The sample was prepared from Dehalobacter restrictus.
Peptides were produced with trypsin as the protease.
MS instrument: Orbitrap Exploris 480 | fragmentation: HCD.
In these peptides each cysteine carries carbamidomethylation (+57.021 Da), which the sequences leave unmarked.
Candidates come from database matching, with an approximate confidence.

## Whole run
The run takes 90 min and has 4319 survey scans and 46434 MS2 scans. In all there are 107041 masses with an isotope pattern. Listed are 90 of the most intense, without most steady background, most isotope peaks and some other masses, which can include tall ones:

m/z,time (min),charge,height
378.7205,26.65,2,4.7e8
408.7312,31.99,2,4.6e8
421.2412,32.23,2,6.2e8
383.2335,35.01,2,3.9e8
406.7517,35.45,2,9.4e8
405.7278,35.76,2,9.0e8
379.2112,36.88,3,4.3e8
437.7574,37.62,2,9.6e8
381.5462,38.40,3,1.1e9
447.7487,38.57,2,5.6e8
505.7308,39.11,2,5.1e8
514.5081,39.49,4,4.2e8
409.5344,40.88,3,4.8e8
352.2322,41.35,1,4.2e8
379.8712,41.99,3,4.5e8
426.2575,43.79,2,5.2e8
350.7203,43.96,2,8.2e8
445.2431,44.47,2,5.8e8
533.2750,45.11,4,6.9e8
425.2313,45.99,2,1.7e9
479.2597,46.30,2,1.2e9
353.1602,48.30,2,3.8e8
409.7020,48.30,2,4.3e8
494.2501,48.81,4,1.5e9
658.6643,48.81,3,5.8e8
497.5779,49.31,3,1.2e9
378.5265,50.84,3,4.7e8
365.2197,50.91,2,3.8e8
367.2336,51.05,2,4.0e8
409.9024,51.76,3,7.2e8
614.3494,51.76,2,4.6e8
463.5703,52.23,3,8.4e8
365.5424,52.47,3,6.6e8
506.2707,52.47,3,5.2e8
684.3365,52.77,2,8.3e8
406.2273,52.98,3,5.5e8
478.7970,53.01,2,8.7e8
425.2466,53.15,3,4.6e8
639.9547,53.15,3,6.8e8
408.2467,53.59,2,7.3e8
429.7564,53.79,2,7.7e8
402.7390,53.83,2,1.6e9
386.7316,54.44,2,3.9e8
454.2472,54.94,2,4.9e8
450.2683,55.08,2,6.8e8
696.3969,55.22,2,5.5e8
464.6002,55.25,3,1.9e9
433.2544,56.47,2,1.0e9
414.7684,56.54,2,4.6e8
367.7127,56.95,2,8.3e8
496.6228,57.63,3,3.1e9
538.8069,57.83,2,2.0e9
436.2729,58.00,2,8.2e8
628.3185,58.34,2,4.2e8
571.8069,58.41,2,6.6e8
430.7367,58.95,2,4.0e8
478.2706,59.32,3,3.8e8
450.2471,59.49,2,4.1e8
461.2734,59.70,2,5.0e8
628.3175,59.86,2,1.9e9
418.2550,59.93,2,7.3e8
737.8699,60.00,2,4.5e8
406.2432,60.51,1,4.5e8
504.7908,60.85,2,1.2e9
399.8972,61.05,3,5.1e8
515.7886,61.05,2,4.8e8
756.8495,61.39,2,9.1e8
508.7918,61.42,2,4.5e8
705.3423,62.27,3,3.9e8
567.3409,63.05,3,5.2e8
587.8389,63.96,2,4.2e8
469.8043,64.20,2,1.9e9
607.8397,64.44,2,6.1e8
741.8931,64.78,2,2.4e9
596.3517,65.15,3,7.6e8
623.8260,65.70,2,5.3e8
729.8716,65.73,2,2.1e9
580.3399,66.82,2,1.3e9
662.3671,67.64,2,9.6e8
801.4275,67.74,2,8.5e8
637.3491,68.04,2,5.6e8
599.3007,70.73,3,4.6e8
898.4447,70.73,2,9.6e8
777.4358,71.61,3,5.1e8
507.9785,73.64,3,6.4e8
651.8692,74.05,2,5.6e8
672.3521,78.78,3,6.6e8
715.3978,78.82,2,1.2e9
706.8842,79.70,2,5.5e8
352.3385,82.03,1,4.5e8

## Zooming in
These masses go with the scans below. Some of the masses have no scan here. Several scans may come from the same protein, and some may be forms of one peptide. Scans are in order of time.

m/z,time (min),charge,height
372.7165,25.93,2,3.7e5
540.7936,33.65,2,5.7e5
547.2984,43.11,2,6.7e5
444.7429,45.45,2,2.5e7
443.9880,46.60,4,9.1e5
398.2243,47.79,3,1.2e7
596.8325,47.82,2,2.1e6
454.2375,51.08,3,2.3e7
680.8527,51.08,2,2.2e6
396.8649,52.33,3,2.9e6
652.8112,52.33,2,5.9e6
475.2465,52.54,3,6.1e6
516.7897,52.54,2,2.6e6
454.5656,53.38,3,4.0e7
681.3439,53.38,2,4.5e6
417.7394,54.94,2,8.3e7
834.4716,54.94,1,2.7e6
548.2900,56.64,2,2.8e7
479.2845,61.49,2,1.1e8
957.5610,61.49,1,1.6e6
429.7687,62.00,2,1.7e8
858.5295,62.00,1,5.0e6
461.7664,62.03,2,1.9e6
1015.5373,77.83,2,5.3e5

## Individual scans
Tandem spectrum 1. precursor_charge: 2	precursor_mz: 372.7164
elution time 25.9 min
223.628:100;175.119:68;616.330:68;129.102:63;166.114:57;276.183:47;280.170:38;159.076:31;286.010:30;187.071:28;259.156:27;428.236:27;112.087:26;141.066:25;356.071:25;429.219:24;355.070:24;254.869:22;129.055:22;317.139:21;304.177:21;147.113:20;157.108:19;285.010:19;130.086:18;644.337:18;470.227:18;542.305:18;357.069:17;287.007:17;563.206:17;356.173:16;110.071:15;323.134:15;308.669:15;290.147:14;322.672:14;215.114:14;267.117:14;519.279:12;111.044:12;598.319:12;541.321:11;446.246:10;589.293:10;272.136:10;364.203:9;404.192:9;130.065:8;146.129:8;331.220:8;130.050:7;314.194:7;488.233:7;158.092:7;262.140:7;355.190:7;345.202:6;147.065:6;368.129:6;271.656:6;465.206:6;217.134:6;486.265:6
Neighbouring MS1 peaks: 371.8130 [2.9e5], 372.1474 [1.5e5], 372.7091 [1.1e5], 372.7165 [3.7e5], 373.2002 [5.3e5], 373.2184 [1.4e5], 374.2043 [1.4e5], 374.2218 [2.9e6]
Assignment: KPGSLDK
Conf.: 0.90
Annotated peaks:
| m/z | ion |
|---|---|
| 129.102 | y1-H2O+ |
| 130.086 | y1-NH3+ |
| 147.113 | y1+ |
| 262.140 | y2+ |
| 308.669 | y6++ |
| 364.203 | p-NH3++ |
| 519.279 | y5+ |
| 598.319 | b6+ |
| 616.330 | y6+ |

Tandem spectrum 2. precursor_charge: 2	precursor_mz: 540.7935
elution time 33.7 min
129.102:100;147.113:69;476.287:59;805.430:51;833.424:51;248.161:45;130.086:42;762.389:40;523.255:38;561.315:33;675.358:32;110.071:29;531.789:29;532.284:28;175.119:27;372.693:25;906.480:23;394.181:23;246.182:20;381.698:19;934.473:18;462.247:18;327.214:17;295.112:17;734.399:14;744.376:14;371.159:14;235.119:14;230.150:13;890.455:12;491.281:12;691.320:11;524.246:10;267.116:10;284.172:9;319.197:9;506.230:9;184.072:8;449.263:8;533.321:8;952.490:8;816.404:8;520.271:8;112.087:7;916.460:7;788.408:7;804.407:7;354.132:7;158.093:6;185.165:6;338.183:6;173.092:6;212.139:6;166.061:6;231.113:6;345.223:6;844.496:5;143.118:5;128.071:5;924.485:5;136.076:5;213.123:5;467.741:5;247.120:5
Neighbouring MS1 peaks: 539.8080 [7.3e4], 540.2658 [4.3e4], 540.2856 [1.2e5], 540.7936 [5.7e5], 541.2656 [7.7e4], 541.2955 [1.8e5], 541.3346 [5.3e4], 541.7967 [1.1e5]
Assignment: RSAFVNSATK
Conf.: 0.99
Annotated peaks:
| m/z | ion |
|---|---|
| 112.087 | R-NH3 immonium |
| 129.102 | y1-H2O+ |
| 130.086 | y1-NH3+ |
| 147.113 | y1+ |
| 173.092 | internal AT |
| 230.150 | y2-H2O+ |
| 248.161 | y2+ |
| 319.197 | y3+ |
| 338.183 | b6++ |
| 372.693 | b7-H2O++ |
| 381.698 | b7++ |
| 462.247 | b4+ |
| 467.741 | b9++ |
| 520.271 | y5+ |
| 531.789 | p-H2O++ |
| 532.284 | p-NH3++ |
| 533.321 | a5+ |
| 561.315 | b5+ |
| 675.358 | b6+ |
| 734.399 | a7+ |
| 744.376 | b7-H2O+ |
| 762.389 | b7+ |
| 805.430 | a8+ |
| 816.404 | b8-NH3+ |
| 833.424 | b8+ |
| 906.480 | a9+ |
| 916.460 | b9-H2O+ |
| 924.485 | y9+ |
| 934.473 | b9+ |

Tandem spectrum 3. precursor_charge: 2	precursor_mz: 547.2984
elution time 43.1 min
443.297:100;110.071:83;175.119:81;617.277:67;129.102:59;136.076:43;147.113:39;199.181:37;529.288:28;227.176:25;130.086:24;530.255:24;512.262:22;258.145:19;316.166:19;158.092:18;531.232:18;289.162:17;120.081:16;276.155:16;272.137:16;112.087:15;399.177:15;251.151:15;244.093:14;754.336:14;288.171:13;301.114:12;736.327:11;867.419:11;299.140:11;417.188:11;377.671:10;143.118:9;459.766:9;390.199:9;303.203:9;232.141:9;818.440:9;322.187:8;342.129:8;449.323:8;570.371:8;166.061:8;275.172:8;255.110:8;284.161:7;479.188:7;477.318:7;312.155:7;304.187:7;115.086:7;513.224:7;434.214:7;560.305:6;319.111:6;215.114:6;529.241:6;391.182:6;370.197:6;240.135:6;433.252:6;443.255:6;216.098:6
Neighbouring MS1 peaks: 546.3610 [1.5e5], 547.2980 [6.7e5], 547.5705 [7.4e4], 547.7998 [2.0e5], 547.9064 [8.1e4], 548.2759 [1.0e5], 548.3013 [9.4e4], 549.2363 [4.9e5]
Assignment: LIIHPEDEK
Conf.: 0.99
Annotated peaks:
| m/z | ion |
|---|---|
| 110.071 | H immonium |
| 129.102 | y1-H2O+ |
| 130.086 | y1-NH3+ |
| 147.113 | y1+ |
| 199.181 | a2+ |
| 227.176 | b2+ |
| 258.145 | y2-H2O+ |
| 276.155 | y2+ |
| 342.129 | internal PED |
| 377.671 | y6++ |
| 391.182 | y3+ |
| 434.214 | y7++ |
| 449.323 | a4+ |
| 477.318 | b4+ |
| 479.188 | internal HPED |
| 617.277 | y5+ |
| 736.327 | y6-H2O+ |
| 754.336 | y6+ |
| 818.440 | b7+ |
| 867.419 | y7+ |

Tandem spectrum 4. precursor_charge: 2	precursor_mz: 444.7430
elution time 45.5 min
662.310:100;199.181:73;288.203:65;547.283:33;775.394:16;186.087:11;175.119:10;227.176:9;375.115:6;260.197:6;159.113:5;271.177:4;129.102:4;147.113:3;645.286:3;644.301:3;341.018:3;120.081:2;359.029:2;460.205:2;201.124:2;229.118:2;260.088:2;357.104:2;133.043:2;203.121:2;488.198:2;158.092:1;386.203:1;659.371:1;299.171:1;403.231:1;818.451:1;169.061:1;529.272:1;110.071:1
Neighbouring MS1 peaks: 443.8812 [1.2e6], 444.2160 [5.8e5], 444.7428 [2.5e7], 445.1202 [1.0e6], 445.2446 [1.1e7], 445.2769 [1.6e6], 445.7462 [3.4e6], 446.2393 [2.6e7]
Assignment: LIDGSDIR
Conf.: 0.98
Annotated peaks:
| m/z | ion |
|---|---|
| 158.092 | y1-NH3+ |
| 175.119 | y1+ |
| 199.181 | a2+ |
| 201.124 | internal ID-CO |
| 227.176 | b2+ |
| 229.118 | internal ID |
| 260.088 | internal DGS |
| 271.177 | y2-NH3+ |
| 288.203 | y2+ |
| 375.115 | internal DGSD |
| 386.203 | y3-NH3+ |
| 403.231 | y3+ |
| 529.272 | y5-H2O+ |
| 547.283 | y5+ |
| 644.301 | y6-H2O+ |
| 645.286 | y6-NH3+ |
| 662.310 | y6+ |
| 775.394 | y7+ |

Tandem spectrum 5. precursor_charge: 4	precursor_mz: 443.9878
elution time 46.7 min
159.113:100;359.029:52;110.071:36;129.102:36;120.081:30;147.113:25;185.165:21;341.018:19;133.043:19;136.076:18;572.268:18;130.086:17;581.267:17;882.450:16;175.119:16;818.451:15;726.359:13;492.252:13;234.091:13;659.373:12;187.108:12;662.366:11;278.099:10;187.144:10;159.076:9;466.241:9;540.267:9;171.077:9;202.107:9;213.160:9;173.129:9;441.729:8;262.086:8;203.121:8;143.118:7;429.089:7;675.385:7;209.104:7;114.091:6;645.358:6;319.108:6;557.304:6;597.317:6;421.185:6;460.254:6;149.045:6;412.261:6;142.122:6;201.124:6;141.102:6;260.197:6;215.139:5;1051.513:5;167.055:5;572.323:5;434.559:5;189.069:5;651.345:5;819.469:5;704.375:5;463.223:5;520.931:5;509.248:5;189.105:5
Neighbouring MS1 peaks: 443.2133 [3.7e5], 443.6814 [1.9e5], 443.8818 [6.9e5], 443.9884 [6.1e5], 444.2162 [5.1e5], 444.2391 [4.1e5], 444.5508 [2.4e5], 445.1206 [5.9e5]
Assignment: VLSTAHLN[Deamidated]GGYRENLK
Conf.: 0.70
Other possibilities: VLSTAHLNGGYREN[Deamidated]LK (confidence 0.05)
Same sequence; the site is what is uncertain.
Annotated peaks for the first candidate:
| m/z | ion |
|---|---|
| 110.071 | H immonium |
| 129.102 | y1-H2O+ |
| 130.086 | y1-NH3+ |
| 136.076 | Y immonium |
| 147.113 | y1+ |
| 185.165 | a2+ |
| 213.160 | b2+ |
| 260.197 | y2+ |
| 434.559 | y11+++ |
| 520.931 | y14+++ |
| 1051.513 | y9+ |

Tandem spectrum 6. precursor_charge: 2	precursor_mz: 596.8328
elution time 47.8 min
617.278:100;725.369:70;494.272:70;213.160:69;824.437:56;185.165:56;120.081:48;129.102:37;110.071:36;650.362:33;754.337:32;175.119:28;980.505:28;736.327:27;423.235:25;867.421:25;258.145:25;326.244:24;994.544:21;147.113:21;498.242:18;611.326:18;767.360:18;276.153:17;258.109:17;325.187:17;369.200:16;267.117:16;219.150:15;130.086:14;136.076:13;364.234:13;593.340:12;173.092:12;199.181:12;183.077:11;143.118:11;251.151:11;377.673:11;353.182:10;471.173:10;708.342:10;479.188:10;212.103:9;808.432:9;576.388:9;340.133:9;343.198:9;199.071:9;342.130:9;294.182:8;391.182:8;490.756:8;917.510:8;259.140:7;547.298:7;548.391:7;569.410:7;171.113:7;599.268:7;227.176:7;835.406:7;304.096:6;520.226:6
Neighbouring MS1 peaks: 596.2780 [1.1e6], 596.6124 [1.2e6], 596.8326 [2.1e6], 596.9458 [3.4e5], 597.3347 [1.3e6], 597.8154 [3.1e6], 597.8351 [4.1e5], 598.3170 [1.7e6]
Compared with scan 3, this peptide measures about 99.07 Da heavier. Shared peaks include scan 3's y1+, y2+, y3+, y5+, y6+, y6++ and y7+. Shifted by that mass: scan 3's b2+ to 326.244 (b3+ here), b4+ to 576.388 (b5+ here), b7+ to 917.510 (b8+ here).
Assignment: VLIIHPEDEK
Conf.: 0.99
Annotated peaks:
| m/z | ion |
|---|---|
| 110.071 | H immonium |
| 129.102 | y1-H2O+ |
| 130.086 | y1-NH3+ |
| 147.113 | y1+ |
| 185.165 | a2+ |
| 199.181 | internal LI-CO |
| 213.160 | b2+ |
| 227.176 | internal LI |
| 251.151 | internal IH |
| 258.145 | y2-H2O+ |
| 276.153 | y2+ |
| 326.244 | b3+ |
| 342.130 | internal PED |
| 364.234 | internal IIH |
| 377.673 | y6++ |
| 391.182 | y3+ |
| 471.173 | internal PEDE |
| 479.188 | internal HPED |
| 490.756 | y8++ |
| 520.226 | y4+ |
| 547.298 | y9++ |
| 548.391 | a5+ |
| 576.388 | b5+ |
| 599.268 | y5-H2O+ |
| 617.278 | y5+ |
| 736.327 | y6-H2O+ |
| 754.337 | y6+ |
| 867.421 | y7+ |
| 917.510 | b8+ |
| 980.505 | y8+ |

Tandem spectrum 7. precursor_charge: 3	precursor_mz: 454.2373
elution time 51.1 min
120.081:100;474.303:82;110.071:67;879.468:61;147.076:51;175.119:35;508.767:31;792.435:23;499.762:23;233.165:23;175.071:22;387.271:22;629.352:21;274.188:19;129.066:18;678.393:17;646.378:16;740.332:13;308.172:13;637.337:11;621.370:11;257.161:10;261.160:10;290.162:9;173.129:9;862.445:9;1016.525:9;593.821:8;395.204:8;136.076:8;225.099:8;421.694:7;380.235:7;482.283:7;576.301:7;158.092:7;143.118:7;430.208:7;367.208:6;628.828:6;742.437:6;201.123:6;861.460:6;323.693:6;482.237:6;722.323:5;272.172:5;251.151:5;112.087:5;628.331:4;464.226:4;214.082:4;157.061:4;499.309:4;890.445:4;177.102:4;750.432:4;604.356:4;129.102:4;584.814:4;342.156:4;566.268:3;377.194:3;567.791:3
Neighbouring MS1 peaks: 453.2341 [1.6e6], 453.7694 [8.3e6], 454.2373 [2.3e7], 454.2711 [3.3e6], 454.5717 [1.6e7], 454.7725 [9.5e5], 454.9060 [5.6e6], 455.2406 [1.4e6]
Assignment: SSGLHSNGFSLVR
Conf.: 0.99
Annotated peaks:
| m/z | ion |
|---|---|
| 110.071 | H immonium |
| 112.087 | R-NH3 immonium |
| 120.081 | F immonium |
| 147.076 | a2+ |
| 157.061 | b2-H2O+ |
| 158.092 | y1-NH3+ |
| 173.129 | internal SL-CO |
| 175.071 | b2+ |
| 175.119 | y1+ |
| 201.123 | internal SL |
| 214.082 | b3-H2O+ |
| 225.099 | internal HS |
| 251.151 | internal LH |
| 257.161 | y2-NH3+ |
| 274.188 | y2+ |
| 308.172 | internal GLH |
| 342.156 | b7++ |
| 387.271 | y3+ |
| 395.204 | internal SGLH |
| 464.226 | b5-H2O+ |
| 474.303 | y4+ |
| 482.237 | b5+ |
| 499.762 | y9-H2O++ |
| 508.767 | y9++ |
| 584.814 | y11-H2O++ |
| 593.821 | y11++ |
| 621.370 | y5+ |
| 628.331 | y12-H2O++ |
| 628.828 | y12-NH3++ |
| 637.337 | y12++ |
| 678.393 | y6+ |
| 722.323 | b8-H2O+ |
| 740.332 | b8+ |
| 792.435 | y7+ |
| 861.460 | y8-H2O+ |
| 862.445 | y8-NH3+ |
| 879.468 | y8+ |
| 1016.525 | y9+ |

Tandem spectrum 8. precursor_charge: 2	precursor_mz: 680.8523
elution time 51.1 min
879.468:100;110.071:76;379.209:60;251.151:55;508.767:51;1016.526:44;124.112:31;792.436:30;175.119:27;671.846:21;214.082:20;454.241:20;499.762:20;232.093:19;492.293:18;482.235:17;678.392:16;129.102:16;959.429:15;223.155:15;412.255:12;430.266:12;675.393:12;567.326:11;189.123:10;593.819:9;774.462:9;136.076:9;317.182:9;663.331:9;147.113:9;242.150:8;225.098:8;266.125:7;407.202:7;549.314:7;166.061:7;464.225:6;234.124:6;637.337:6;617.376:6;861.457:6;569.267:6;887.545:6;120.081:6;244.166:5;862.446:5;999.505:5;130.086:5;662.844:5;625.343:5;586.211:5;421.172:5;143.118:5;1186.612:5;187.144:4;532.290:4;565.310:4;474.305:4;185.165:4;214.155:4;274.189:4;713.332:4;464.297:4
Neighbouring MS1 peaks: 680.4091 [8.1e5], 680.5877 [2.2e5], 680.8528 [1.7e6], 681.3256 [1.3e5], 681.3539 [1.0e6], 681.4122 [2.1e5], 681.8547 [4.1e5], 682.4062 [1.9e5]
Same neutral mass as scan 7, at another charge and at about the same time. The peaks in common include that scan's y4+, y6+, y7+, y8+, y9+, y9++, y11++ and y12++.
Assignment: SSGLHSNGFSLVR
Conf.: 0.99
Annotated peaks:
| m/z | ion |
|---|---|
| 110.071 | H immonium |
| 120.081 | F immonium |
| 175.119 | y1+ |
| 214.082 | b3-H2O+ |
| 223.155 | internal LH-CO |
| 225.098 | internal HS |
| 232.093 | b3+ |
| 251.151 | internal LH |
| 274.189 | y2+ |
| 454.241 | a5+ |
| 464.225 | b5-H2O+ |
| 474.305 | y4+ |
| 482.235 | b5+ |
| 499.762 | y9-H2O++ |
| 508.767 | y9++ |
| 565.310 | y10++ |
| 569.267 | b6+ |
| 593.819 | y11++ |
| 637.337 | y12++ |
| 671.846 | p-H2O++ |
| 678.392 | y6+ |
| 792.436 | y7+ |
| 861.457 | y8-H2O+ |
| 862.446 | y8-NH3+ |
| 879.468 | y8+ |
| 999.505 | y9-NH3+ |
| 1016.526 | y9+ |

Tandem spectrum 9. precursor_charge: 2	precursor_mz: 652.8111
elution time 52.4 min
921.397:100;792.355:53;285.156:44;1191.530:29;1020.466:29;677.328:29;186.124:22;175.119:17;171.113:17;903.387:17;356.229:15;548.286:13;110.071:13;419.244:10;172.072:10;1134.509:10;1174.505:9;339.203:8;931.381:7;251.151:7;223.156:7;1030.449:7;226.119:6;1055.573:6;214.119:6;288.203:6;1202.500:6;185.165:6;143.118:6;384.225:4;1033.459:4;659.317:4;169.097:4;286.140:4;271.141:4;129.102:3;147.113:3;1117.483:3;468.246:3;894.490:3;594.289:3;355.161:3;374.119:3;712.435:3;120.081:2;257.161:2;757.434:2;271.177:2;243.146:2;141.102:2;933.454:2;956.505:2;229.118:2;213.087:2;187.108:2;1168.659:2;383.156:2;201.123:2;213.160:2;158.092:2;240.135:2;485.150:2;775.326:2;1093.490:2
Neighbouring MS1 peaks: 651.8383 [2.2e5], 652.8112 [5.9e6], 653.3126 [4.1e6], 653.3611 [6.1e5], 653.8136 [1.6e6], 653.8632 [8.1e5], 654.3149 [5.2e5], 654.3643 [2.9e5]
Assignment: LGNVEDEEMLR
Conf.: 0.99
Annotated peaks:
| m/z | ion |
|---|---|
| 143.118 | a2+ |
| 158.092 | y1-NH3+ |
| 171.113 | b2+ |
| 172.072 | internal GN |
| 175.119 | y1+ |
| 186.124 | internal NV-CO |
| 201.123 | internal VE-CO |
| 214.119 | internal NV |
| 229.118 | internal VE |
| 257.161 | a3+ |
| 271.141 | internal GNV |
| 271.177 | y2-NH3+ |
| 285.156 | b3+ |
| 288.203 | y2+ |
| 356.229 | a4+ |
| 374.119 | internal EDE |
| 384.225 | b4+ |
| 419.244 | y3+ |
| 548.286 | y4+ |
| 659.317 | y5-H2O+ |
| 677.328 | y5+ |
| 775.326 | y6-NH3+ |
| 792.355 | y6+ |
| 903.387 | y7-H2O+ |
| 921.397 | y7+ |
| 1020.466 | y8+ |
| 1117.483 | y9-NH3+ |
| 1134.509 | y9+ |
| 1174.505 | y10-NH3+ |
| 1191.530 | y10+ |
Probable co-eluting peptide: HLVDEPQNLIK (2+, m/z 653.36): y1+ 147.113, b2+ 251.151, b5+ 594.289, y6+ 712.435, y8+ 956.505, y9+ 1055.573, y10+ 1168.659

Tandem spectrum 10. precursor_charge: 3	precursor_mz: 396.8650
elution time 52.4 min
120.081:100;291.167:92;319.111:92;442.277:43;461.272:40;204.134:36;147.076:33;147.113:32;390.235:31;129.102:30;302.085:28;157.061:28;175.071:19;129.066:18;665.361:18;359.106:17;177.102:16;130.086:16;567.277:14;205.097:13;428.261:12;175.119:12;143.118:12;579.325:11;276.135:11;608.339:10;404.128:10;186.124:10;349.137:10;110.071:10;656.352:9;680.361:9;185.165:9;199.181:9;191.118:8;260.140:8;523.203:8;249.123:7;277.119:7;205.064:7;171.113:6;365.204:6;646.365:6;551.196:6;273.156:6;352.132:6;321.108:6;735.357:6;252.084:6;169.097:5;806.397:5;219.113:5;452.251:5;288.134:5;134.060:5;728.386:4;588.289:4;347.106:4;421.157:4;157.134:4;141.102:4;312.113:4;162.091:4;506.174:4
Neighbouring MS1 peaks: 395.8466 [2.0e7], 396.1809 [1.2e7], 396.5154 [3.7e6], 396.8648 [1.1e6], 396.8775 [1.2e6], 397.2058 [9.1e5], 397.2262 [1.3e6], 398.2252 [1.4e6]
Assignment: IGDPAFFHER
Conf.: 0.60
Annotated peaks:
| m/z | ion |
|---|---|
| 110.071 | H immonium |
| 120.081 | F immonium |
| 143.118 | a2+ |
| 171.113 | b2+ |
| 175.119 | y1+ |
| 588.289 | y4+ |
| 735.357 | y5+ |
| 806.397 | y6+ |

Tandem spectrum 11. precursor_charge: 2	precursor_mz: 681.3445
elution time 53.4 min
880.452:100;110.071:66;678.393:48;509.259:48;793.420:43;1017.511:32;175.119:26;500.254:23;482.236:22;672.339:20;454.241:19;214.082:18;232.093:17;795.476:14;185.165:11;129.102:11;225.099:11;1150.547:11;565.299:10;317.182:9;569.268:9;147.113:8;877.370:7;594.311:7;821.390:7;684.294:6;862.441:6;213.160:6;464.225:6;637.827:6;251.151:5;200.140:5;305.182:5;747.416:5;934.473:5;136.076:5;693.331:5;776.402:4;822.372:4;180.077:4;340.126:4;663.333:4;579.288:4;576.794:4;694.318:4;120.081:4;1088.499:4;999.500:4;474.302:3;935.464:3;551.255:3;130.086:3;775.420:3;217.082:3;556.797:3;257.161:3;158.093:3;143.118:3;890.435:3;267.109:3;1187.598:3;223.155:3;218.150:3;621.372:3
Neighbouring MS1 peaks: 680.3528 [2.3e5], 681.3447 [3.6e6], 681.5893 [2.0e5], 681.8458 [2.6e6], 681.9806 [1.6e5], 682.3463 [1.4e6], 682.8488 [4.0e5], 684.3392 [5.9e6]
Relative to scan 7, the neutral mass is about 0.98 Da heavier. Recurring here: that scan's b5+, y1+, y4+, y5+ and y6+. Shifted by that mass, divided by the ion's charge: scan 7's y7+ to 793.420, y8+ to 880.452, y9+ to 1017.511, y9++ to 509.259, y11++ to 594.311.
Assignment: SSGLHSN[Deamidated]GFSLVR
Conf.: 0.99
Annotated peaks:
| m/z | ion |
|---|---|
| 110.071 | H immonium |
| 120.081 | F immonium |
| 158.093 | y1-NH3+ |
| 175.119 | y1+ |
| 185.165 | internal LV-CO |
| 213.160 | internal LV |
| 214.082 | b3-H2O+ |
| 223.155 | internal LH-CO |
| 225.099 | internal HS |
| 232.093 | b3+ |
| 251.151 | internal LH |
| 257.161 | y2-NH3+ |
| 340.126 | internal HSN[Deamidated] |
| 454.241 | a5+ |
| 464.225 | b5-H2O+ |
| 474.302 | y4+ |
| 482.236 | b5+ |
| 500.254 | y9-H2O++ |
| 509.259 | y9++ |
| 551.255 | b6-H2O+ |
| 556.797 | y10-H2O++ |
| 569.268 | b6+ |
| 594.311 | y11++ |
| 621.372 | y5+ |
| 637.827 | y12++ |
| 672.339 | p-H2O++ |
| 678.393 | y6+ |
| 684.294 | b7+ |
| 793.420 | y7+ |
| 862.441 | y8-H2O+ |
| 880.452 | y8+ |
| 999.500 | y9-H2O+ |
| 1017.511 | y9+ |
| 1088.499 | b11+ |

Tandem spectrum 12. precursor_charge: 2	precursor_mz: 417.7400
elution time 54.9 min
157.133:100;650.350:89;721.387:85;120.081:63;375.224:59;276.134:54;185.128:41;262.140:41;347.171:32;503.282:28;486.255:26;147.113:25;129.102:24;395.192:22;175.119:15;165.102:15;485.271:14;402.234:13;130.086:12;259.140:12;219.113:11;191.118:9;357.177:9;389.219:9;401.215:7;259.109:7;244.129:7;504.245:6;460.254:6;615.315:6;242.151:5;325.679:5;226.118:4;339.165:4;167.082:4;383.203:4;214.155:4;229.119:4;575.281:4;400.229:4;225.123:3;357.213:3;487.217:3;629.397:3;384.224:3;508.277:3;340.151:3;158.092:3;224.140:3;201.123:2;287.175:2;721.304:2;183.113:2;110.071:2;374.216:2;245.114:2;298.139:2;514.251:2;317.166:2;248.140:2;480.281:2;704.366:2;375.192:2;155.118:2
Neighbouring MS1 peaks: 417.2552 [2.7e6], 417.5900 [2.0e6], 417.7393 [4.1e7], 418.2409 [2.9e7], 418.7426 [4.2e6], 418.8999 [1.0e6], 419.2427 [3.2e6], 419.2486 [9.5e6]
Assignment: LAFQLDK
Conf.: 0.99
Annotated peaks:
| m/z | ion |
|---|---|
| 120.081 | F immonium |
| 129.102 | y1-H2O+ |
| 130.086 | y1-NH3+ |
| 147.113 | y1+ |
| 157.133 | a2+ |
| 185.128 | b2+ |
| 191.118 | internal AF-CO |
| 201.123 | internal LD-CO |
| 214.155 | internal QL-CO |
| 219.113 | internal AF |
| 229.119 | internal LD |
| 242.151 | internal QL |
| 244.129 | y2-H2O+ |
| 245.114 | y2-NH3+ |
| 248.140 | internal FQ-CO |
| 262.140 | y2+ |
| 276.134 | internal FQ |
| 317.166 | y5-NH3++ |
| 325.679 | y5++ |
| 347.171 | internal AFQ |
| 357.177 | internal QLD |
| 357.213 | y3-H2O+ |
| 375.224 | y3+ |
| 389.219 | internal FQL |
| 460.254 | b4+ |
| 485.271 | y4-H2O+ |
| 486.255 | y4-NH3+ |
| 503.282 | y4+ |
| 504.245 | internal FQLD |
| 650.350 | y5+ |
| 704.366 | y6-NH3+ |
| 721.387 | y6+ |

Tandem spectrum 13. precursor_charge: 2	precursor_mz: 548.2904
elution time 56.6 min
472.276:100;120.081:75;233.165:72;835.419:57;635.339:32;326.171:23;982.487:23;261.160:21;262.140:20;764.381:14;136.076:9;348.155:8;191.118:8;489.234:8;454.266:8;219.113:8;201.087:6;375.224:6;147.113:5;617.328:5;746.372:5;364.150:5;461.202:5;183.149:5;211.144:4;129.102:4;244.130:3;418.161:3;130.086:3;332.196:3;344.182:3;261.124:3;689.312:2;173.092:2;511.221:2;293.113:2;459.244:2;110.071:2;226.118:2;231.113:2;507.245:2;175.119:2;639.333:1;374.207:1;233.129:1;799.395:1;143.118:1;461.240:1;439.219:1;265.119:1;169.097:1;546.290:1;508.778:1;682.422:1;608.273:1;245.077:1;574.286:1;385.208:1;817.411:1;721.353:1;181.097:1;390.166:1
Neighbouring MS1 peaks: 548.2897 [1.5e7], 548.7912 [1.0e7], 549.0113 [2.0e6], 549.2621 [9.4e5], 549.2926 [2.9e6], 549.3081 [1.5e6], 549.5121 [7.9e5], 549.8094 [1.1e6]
Assignment: IFAEYPLDK
Conf.: 0.99
Annotated peaks:
| m/z | ion |
|---|---|
| 120.081 | F immonium |
| 129.102 | y1-H2O+ |
| 130.086 | y1-NH3+ |
| 136.076 | Y immonium |
| 147.113 | y1+ |
| 173.092 | internal AE-CO |
| 183.149 | internal PL-CO |
| 191.118 | internal FA-CO |
| 201.087 | internal AE |
| 211.144 | internal PL |
| 219.113 | internal FA |
| 233.129 | internal YP-CO |
| 233.165 | a2+ |
| 244.130 | y2-H2O+ |
| 261.124 | internal YP |
| 261.160 | b2+ |
| 262.140 | y2+ |
| 265.119 | internal EY-CO |
| 293.113 | internal EY |
| 326.171 | internal PLD |
| 332.196 | b3+ |
| 348.155 | internal FAE |
| 364.150 | internal AEY |
| 374.207 | internal YPL |
| 375.224 | y3+ |
| 390.166 | internal EYP |
| 454.266 | y4-H2O+ |
| 461.202 | internal AEYP |
| 461.240 | b4+ |
| 472.276 | y4+ |
| 489.234 | internal YPLD |
| 511.221 | internal FAEY |
| 617.328 | y5-H2O+ |
| 635.339 | y5+ |
| 721.353 | b6+ |
| 746.372 | y6-H2O+ |
| 764.381 | y6+ |
| 817.411 | y7-H2O+ |
| 835.419 | y7+ |
| 982.487 | y8+ |

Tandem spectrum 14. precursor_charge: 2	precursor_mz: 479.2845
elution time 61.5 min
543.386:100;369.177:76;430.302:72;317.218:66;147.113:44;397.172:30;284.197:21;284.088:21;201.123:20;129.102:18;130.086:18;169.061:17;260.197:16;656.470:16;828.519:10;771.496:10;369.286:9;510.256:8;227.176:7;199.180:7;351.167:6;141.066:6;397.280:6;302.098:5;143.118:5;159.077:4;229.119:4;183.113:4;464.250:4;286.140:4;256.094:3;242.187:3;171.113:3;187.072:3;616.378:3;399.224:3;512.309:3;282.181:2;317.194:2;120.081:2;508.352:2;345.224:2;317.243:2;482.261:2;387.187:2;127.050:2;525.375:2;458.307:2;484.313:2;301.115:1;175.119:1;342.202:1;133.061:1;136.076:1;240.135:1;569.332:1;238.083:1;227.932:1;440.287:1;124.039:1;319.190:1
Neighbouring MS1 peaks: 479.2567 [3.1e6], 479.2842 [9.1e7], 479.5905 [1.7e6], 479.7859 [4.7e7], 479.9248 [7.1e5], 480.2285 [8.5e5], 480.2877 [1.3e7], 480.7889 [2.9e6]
Assignment: EGDILLGLK
Conf.: 0.99
Annotated peaks:
| m/z | ion |
|---|---|
| 129.102 | y1-H2O+ |
| 130.086 | y1-NH3+ |
| 143.118 | internal LG-CO |
| 147.113 | y1+ |
| 159.077 | a2+ |
| 169.061 | b2-H2O+ |
| 171.113 | internal LG |
| 187.072 | b2+ |
| 199.180 | internal IL-CO |
| 201.123 | internal DI-CO |
| 227.176 | internal IL |
| 229.119 | internal DI |
| 242.187 | y2-H2O+ |
| 260.197 | y2+ |
| 284.088 | b3-H2O+ |
| 284.197 | internal LLG |
| 286.140 | internal GDI |
| 302.098 | b3+ |
| 317.218 | y3+ |
| 342.202 | internal DIL |
| 397.172 | b4-H2O+ |
| 397.280 | internal ILLG |
| 399.224 | internal GDIL |
| 430.302 | y4+ |
| 510.256 | b5-H2O+ |
| 543.386 | y5+ |
| 656.470 | y6+ |
| 771.496 | y7+ |
| 828.519 | y8+ |

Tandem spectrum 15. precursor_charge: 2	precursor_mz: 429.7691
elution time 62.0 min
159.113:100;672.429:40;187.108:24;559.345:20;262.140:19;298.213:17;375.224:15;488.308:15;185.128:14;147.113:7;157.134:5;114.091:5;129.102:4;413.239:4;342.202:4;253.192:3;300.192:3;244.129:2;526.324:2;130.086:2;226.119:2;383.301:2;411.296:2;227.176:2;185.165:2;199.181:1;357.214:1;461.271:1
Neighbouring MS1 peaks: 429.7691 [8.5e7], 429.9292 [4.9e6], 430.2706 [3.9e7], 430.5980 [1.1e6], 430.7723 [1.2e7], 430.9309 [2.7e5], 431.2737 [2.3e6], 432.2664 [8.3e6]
Assignment: SVLALLDK
Conf.: 0.98
Annotated peaks:
| m/z | ion |
|---|---|
| 129.102 | y1-H2O+ |
| 130.086 | y1-NH3+ |
| 147.113 | y1+ |
| 157.134 | internal LA-CO |
| 159.113 | a2+ |
| 185.128 | internal LA |
| 187.108 | b2+ |
| 199.181 | internal LL-CO |
| 227.176 | internal LL |
| 244.129 | y2-H2O+ |
| 262.140 | y2+ |
| 298.213 | internal LAL |
| 300.192 | b3+ |
| 342.202 | internal LLD |
| 357.214 | y3-H2O+ |
| 375.224 | y3+ |
| 411.296 | internal LALL |
| 413.239 | internal ALLD |
| 488.308 | y4+ |
| 559.345 | y5+ |
| 672.429 | y6+ |

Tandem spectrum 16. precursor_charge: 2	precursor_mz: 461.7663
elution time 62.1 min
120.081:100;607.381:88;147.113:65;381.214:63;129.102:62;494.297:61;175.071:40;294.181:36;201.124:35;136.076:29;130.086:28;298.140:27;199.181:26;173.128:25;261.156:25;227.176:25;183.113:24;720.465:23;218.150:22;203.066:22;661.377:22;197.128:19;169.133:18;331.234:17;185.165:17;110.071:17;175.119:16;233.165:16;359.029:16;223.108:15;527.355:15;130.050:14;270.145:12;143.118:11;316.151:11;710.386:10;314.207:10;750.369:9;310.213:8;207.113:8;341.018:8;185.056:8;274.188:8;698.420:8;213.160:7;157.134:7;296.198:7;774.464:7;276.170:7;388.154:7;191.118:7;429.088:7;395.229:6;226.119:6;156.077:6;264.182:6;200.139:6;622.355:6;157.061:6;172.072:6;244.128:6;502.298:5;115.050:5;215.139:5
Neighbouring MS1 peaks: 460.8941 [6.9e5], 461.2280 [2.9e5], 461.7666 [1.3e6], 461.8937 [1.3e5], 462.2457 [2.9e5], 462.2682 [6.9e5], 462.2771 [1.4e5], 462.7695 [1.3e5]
Assignment: DSIIISFK
Conf.: 0.99
Annotated peaks:
| m/z | ion |
|---|---|
| 120.081 | F immonium |
| 129.102 | y1-H2O+ |
| 130.086 | y1-NH3+ |
| 147.113 | y1+ |
| 173.128 | internal SI-CO |
| 175.071 | a2+ |
| 183.113 | internal SI-H2O |
| 185.056 | b2-H2O+ |
| 199.181 | internal II-CO |
| 201.124 | internal SI |
| 203.066 | b2+ |
| 227.176 | internal II |
| 276.170 | y2-H2O+ |
| 294.181 | y2+ |
| 296.198 | internal SII-H2O |
| 298.140 | b3-H2O+ |
| 314.207 | internal SII |
| 316.151 | b3+ |
| 381.214 | y3+ |
| 494.297 | y4+ |
| 607.381 | y5+ |
| 720.465 | y6+ |

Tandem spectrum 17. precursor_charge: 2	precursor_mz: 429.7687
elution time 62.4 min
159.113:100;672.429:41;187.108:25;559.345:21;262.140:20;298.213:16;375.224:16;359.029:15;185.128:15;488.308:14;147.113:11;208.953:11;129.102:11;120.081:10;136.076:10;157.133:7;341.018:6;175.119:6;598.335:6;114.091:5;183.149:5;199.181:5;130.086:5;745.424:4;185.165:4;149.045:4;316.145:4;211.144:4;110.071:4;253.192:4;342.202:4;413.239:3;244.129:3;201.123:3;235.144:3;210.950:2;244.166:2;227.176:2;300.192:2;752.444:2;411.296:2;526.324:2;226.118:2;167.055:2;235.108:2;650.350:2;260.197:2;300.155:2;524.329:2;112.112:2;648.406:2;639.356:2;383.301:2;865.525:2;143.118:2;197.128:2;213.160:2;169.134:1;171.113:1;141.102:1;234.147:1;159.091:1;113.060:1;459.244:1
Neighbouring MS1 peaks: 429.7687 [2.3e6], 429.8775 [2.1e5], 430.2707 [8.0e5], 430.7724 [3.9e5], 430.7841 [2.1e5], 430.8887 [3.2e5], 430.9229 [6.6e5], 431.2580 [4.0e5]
Same precursor as scan 15 and at about the same time. The peaks in common include scan 15's b2+, b3+, y1+, y2+, y3+, y4+, y5+ and y6+.
Assignment: SVLALLDK
Conf.: 0.90
Annotated peaks:
| m/z | ion |
|---|---|
| 129.102 | y1-H2O+ |
| 130.086 | y1-NH3+ |
| 147.113 | y1+ |
| 157.133 | internal LA-CO |
| 159.113 | a2+ |
| 185.128 | internal LA |
| 185.165 | internal VL-CO |
| 187.108 | b2+ |
| 199.181 | internal LL-CO |
| 213.160 | internal VL |
| 227.176 | internal LL |
| 244.129 | y2-H2O+ |
| 262.140 | y2+ |
| 298.213 | internal LAL |
| 300.192 | b3+ |
| 342.202 | internal LLD |
| 375.224 | y3+ |
| 411.296 | internal LALL |
| 413.239 | internal ALLD |
| 488.308 | y4+ |
| 559.345 | y5+ |
| 672.429 | y6+ |

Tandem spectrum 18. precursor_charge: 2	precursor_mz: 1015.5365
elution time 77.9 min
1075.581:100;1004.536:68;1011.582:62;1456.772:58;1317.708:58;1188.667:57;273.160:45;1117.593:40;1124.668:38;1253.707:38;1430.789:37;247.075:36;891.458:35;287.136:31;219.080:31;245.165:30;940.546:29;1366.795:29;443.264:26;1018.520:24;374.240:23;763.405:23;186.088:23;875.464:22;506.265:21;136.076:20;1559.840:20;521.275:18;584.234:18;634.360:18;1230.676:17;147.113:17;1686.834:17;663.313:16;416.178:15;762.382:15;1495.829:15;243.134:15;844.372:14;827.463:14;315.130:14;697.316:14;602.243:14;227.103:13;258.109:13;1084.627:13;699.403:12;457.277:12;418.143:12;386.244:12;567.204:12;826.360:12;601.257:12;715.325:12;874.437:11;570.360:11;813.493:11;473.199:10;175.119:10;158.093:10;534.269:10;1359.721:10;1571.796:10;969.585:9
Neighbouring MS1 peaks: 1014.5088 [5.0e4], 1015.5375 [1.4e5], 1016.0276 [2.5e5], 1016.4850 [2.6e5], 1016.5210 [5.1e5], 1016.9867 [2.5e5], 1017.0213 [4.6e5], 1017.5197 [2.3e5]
Assignment: no reliable match

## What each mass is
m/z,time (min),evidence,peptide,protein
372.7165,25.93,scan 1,KPGSLDK,Adenosylcobinamide amidohydrolase (A0A857DM27)
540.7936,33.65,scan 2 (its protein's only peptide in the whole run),RSAFVNSATK,Glycoside hydrolase (A0A857DME4) (rests on one peptide)
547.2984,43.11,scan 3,LIIHPEDEK,purM
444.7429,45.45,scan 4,LIDGSDIR,purM
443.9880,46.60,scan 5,VLSTAHLN[Deamidated]GGYRENLK (uncertain),"Adenosylcobinamide amidohydrolase (A0A857DM27), if the peptide is right"
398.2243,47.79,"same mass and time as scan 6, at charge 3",VLIIHPEDEK,purM
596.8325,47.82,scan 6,VLIIHPEDEK,purM
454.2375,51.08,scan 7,SSGLHSNGFSLVR,purM
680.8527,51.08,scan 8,SSGLHSNGFSLVR,purM
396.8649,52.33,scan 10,IGDPAFFHER (uncertain),"Adenosylcobinamide amidohydrolase (A0A857DM27), if the peptide is right"
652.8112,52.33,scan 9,LGNVEDEEMLR,purM
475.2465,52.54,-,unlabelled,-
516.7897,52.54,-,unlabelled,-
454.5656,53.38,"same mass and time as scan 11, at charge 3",SSGLHSN[Deamidated]GFSLVR,purM
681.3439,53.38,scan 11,SSGLHSN[Deamidated]GFSLVR,purM
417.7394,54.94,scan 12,LAFQLDK,purM
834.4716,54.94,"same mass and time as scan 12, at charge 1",LAFQLDK,purM
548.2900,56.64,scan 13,IFAEYPLDK,purM
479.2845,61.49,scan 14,EGDILLGLK,purM
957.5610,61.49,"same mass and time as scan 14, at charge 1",EGDILLGLK,purM
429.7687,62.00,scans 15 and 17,SVLALLDK,purM
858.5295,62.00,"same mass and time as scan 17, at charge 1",SVLALLDK,purM
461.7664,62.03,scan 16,DSIIISFK,Adenosylcobinamide amidohydrolase (A0A857DM27)
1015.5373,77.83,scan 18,unlabelled,-

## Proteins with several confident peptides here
- Scans 1 and 16: 2 peptides of Adenosylcobinamide amidohydrolase (GQ588_13045, A0A857DM27). These scans cover residues 17-24 and 290-296 of its 397 residues. Scans 5 and 10 may belong here too.
- Scans 3, 4, 6, 7, 8, 9, 11, 12, 13, 14, 15 and 17: 9 peptides of Phosphoribosylformylglycinamidine cyclo-ligase (purM, A0A857DHK3). These scans cover residues 70-76, 166-195, 197-205, 228-235, 282-292 and 301-310 of its 338 residues.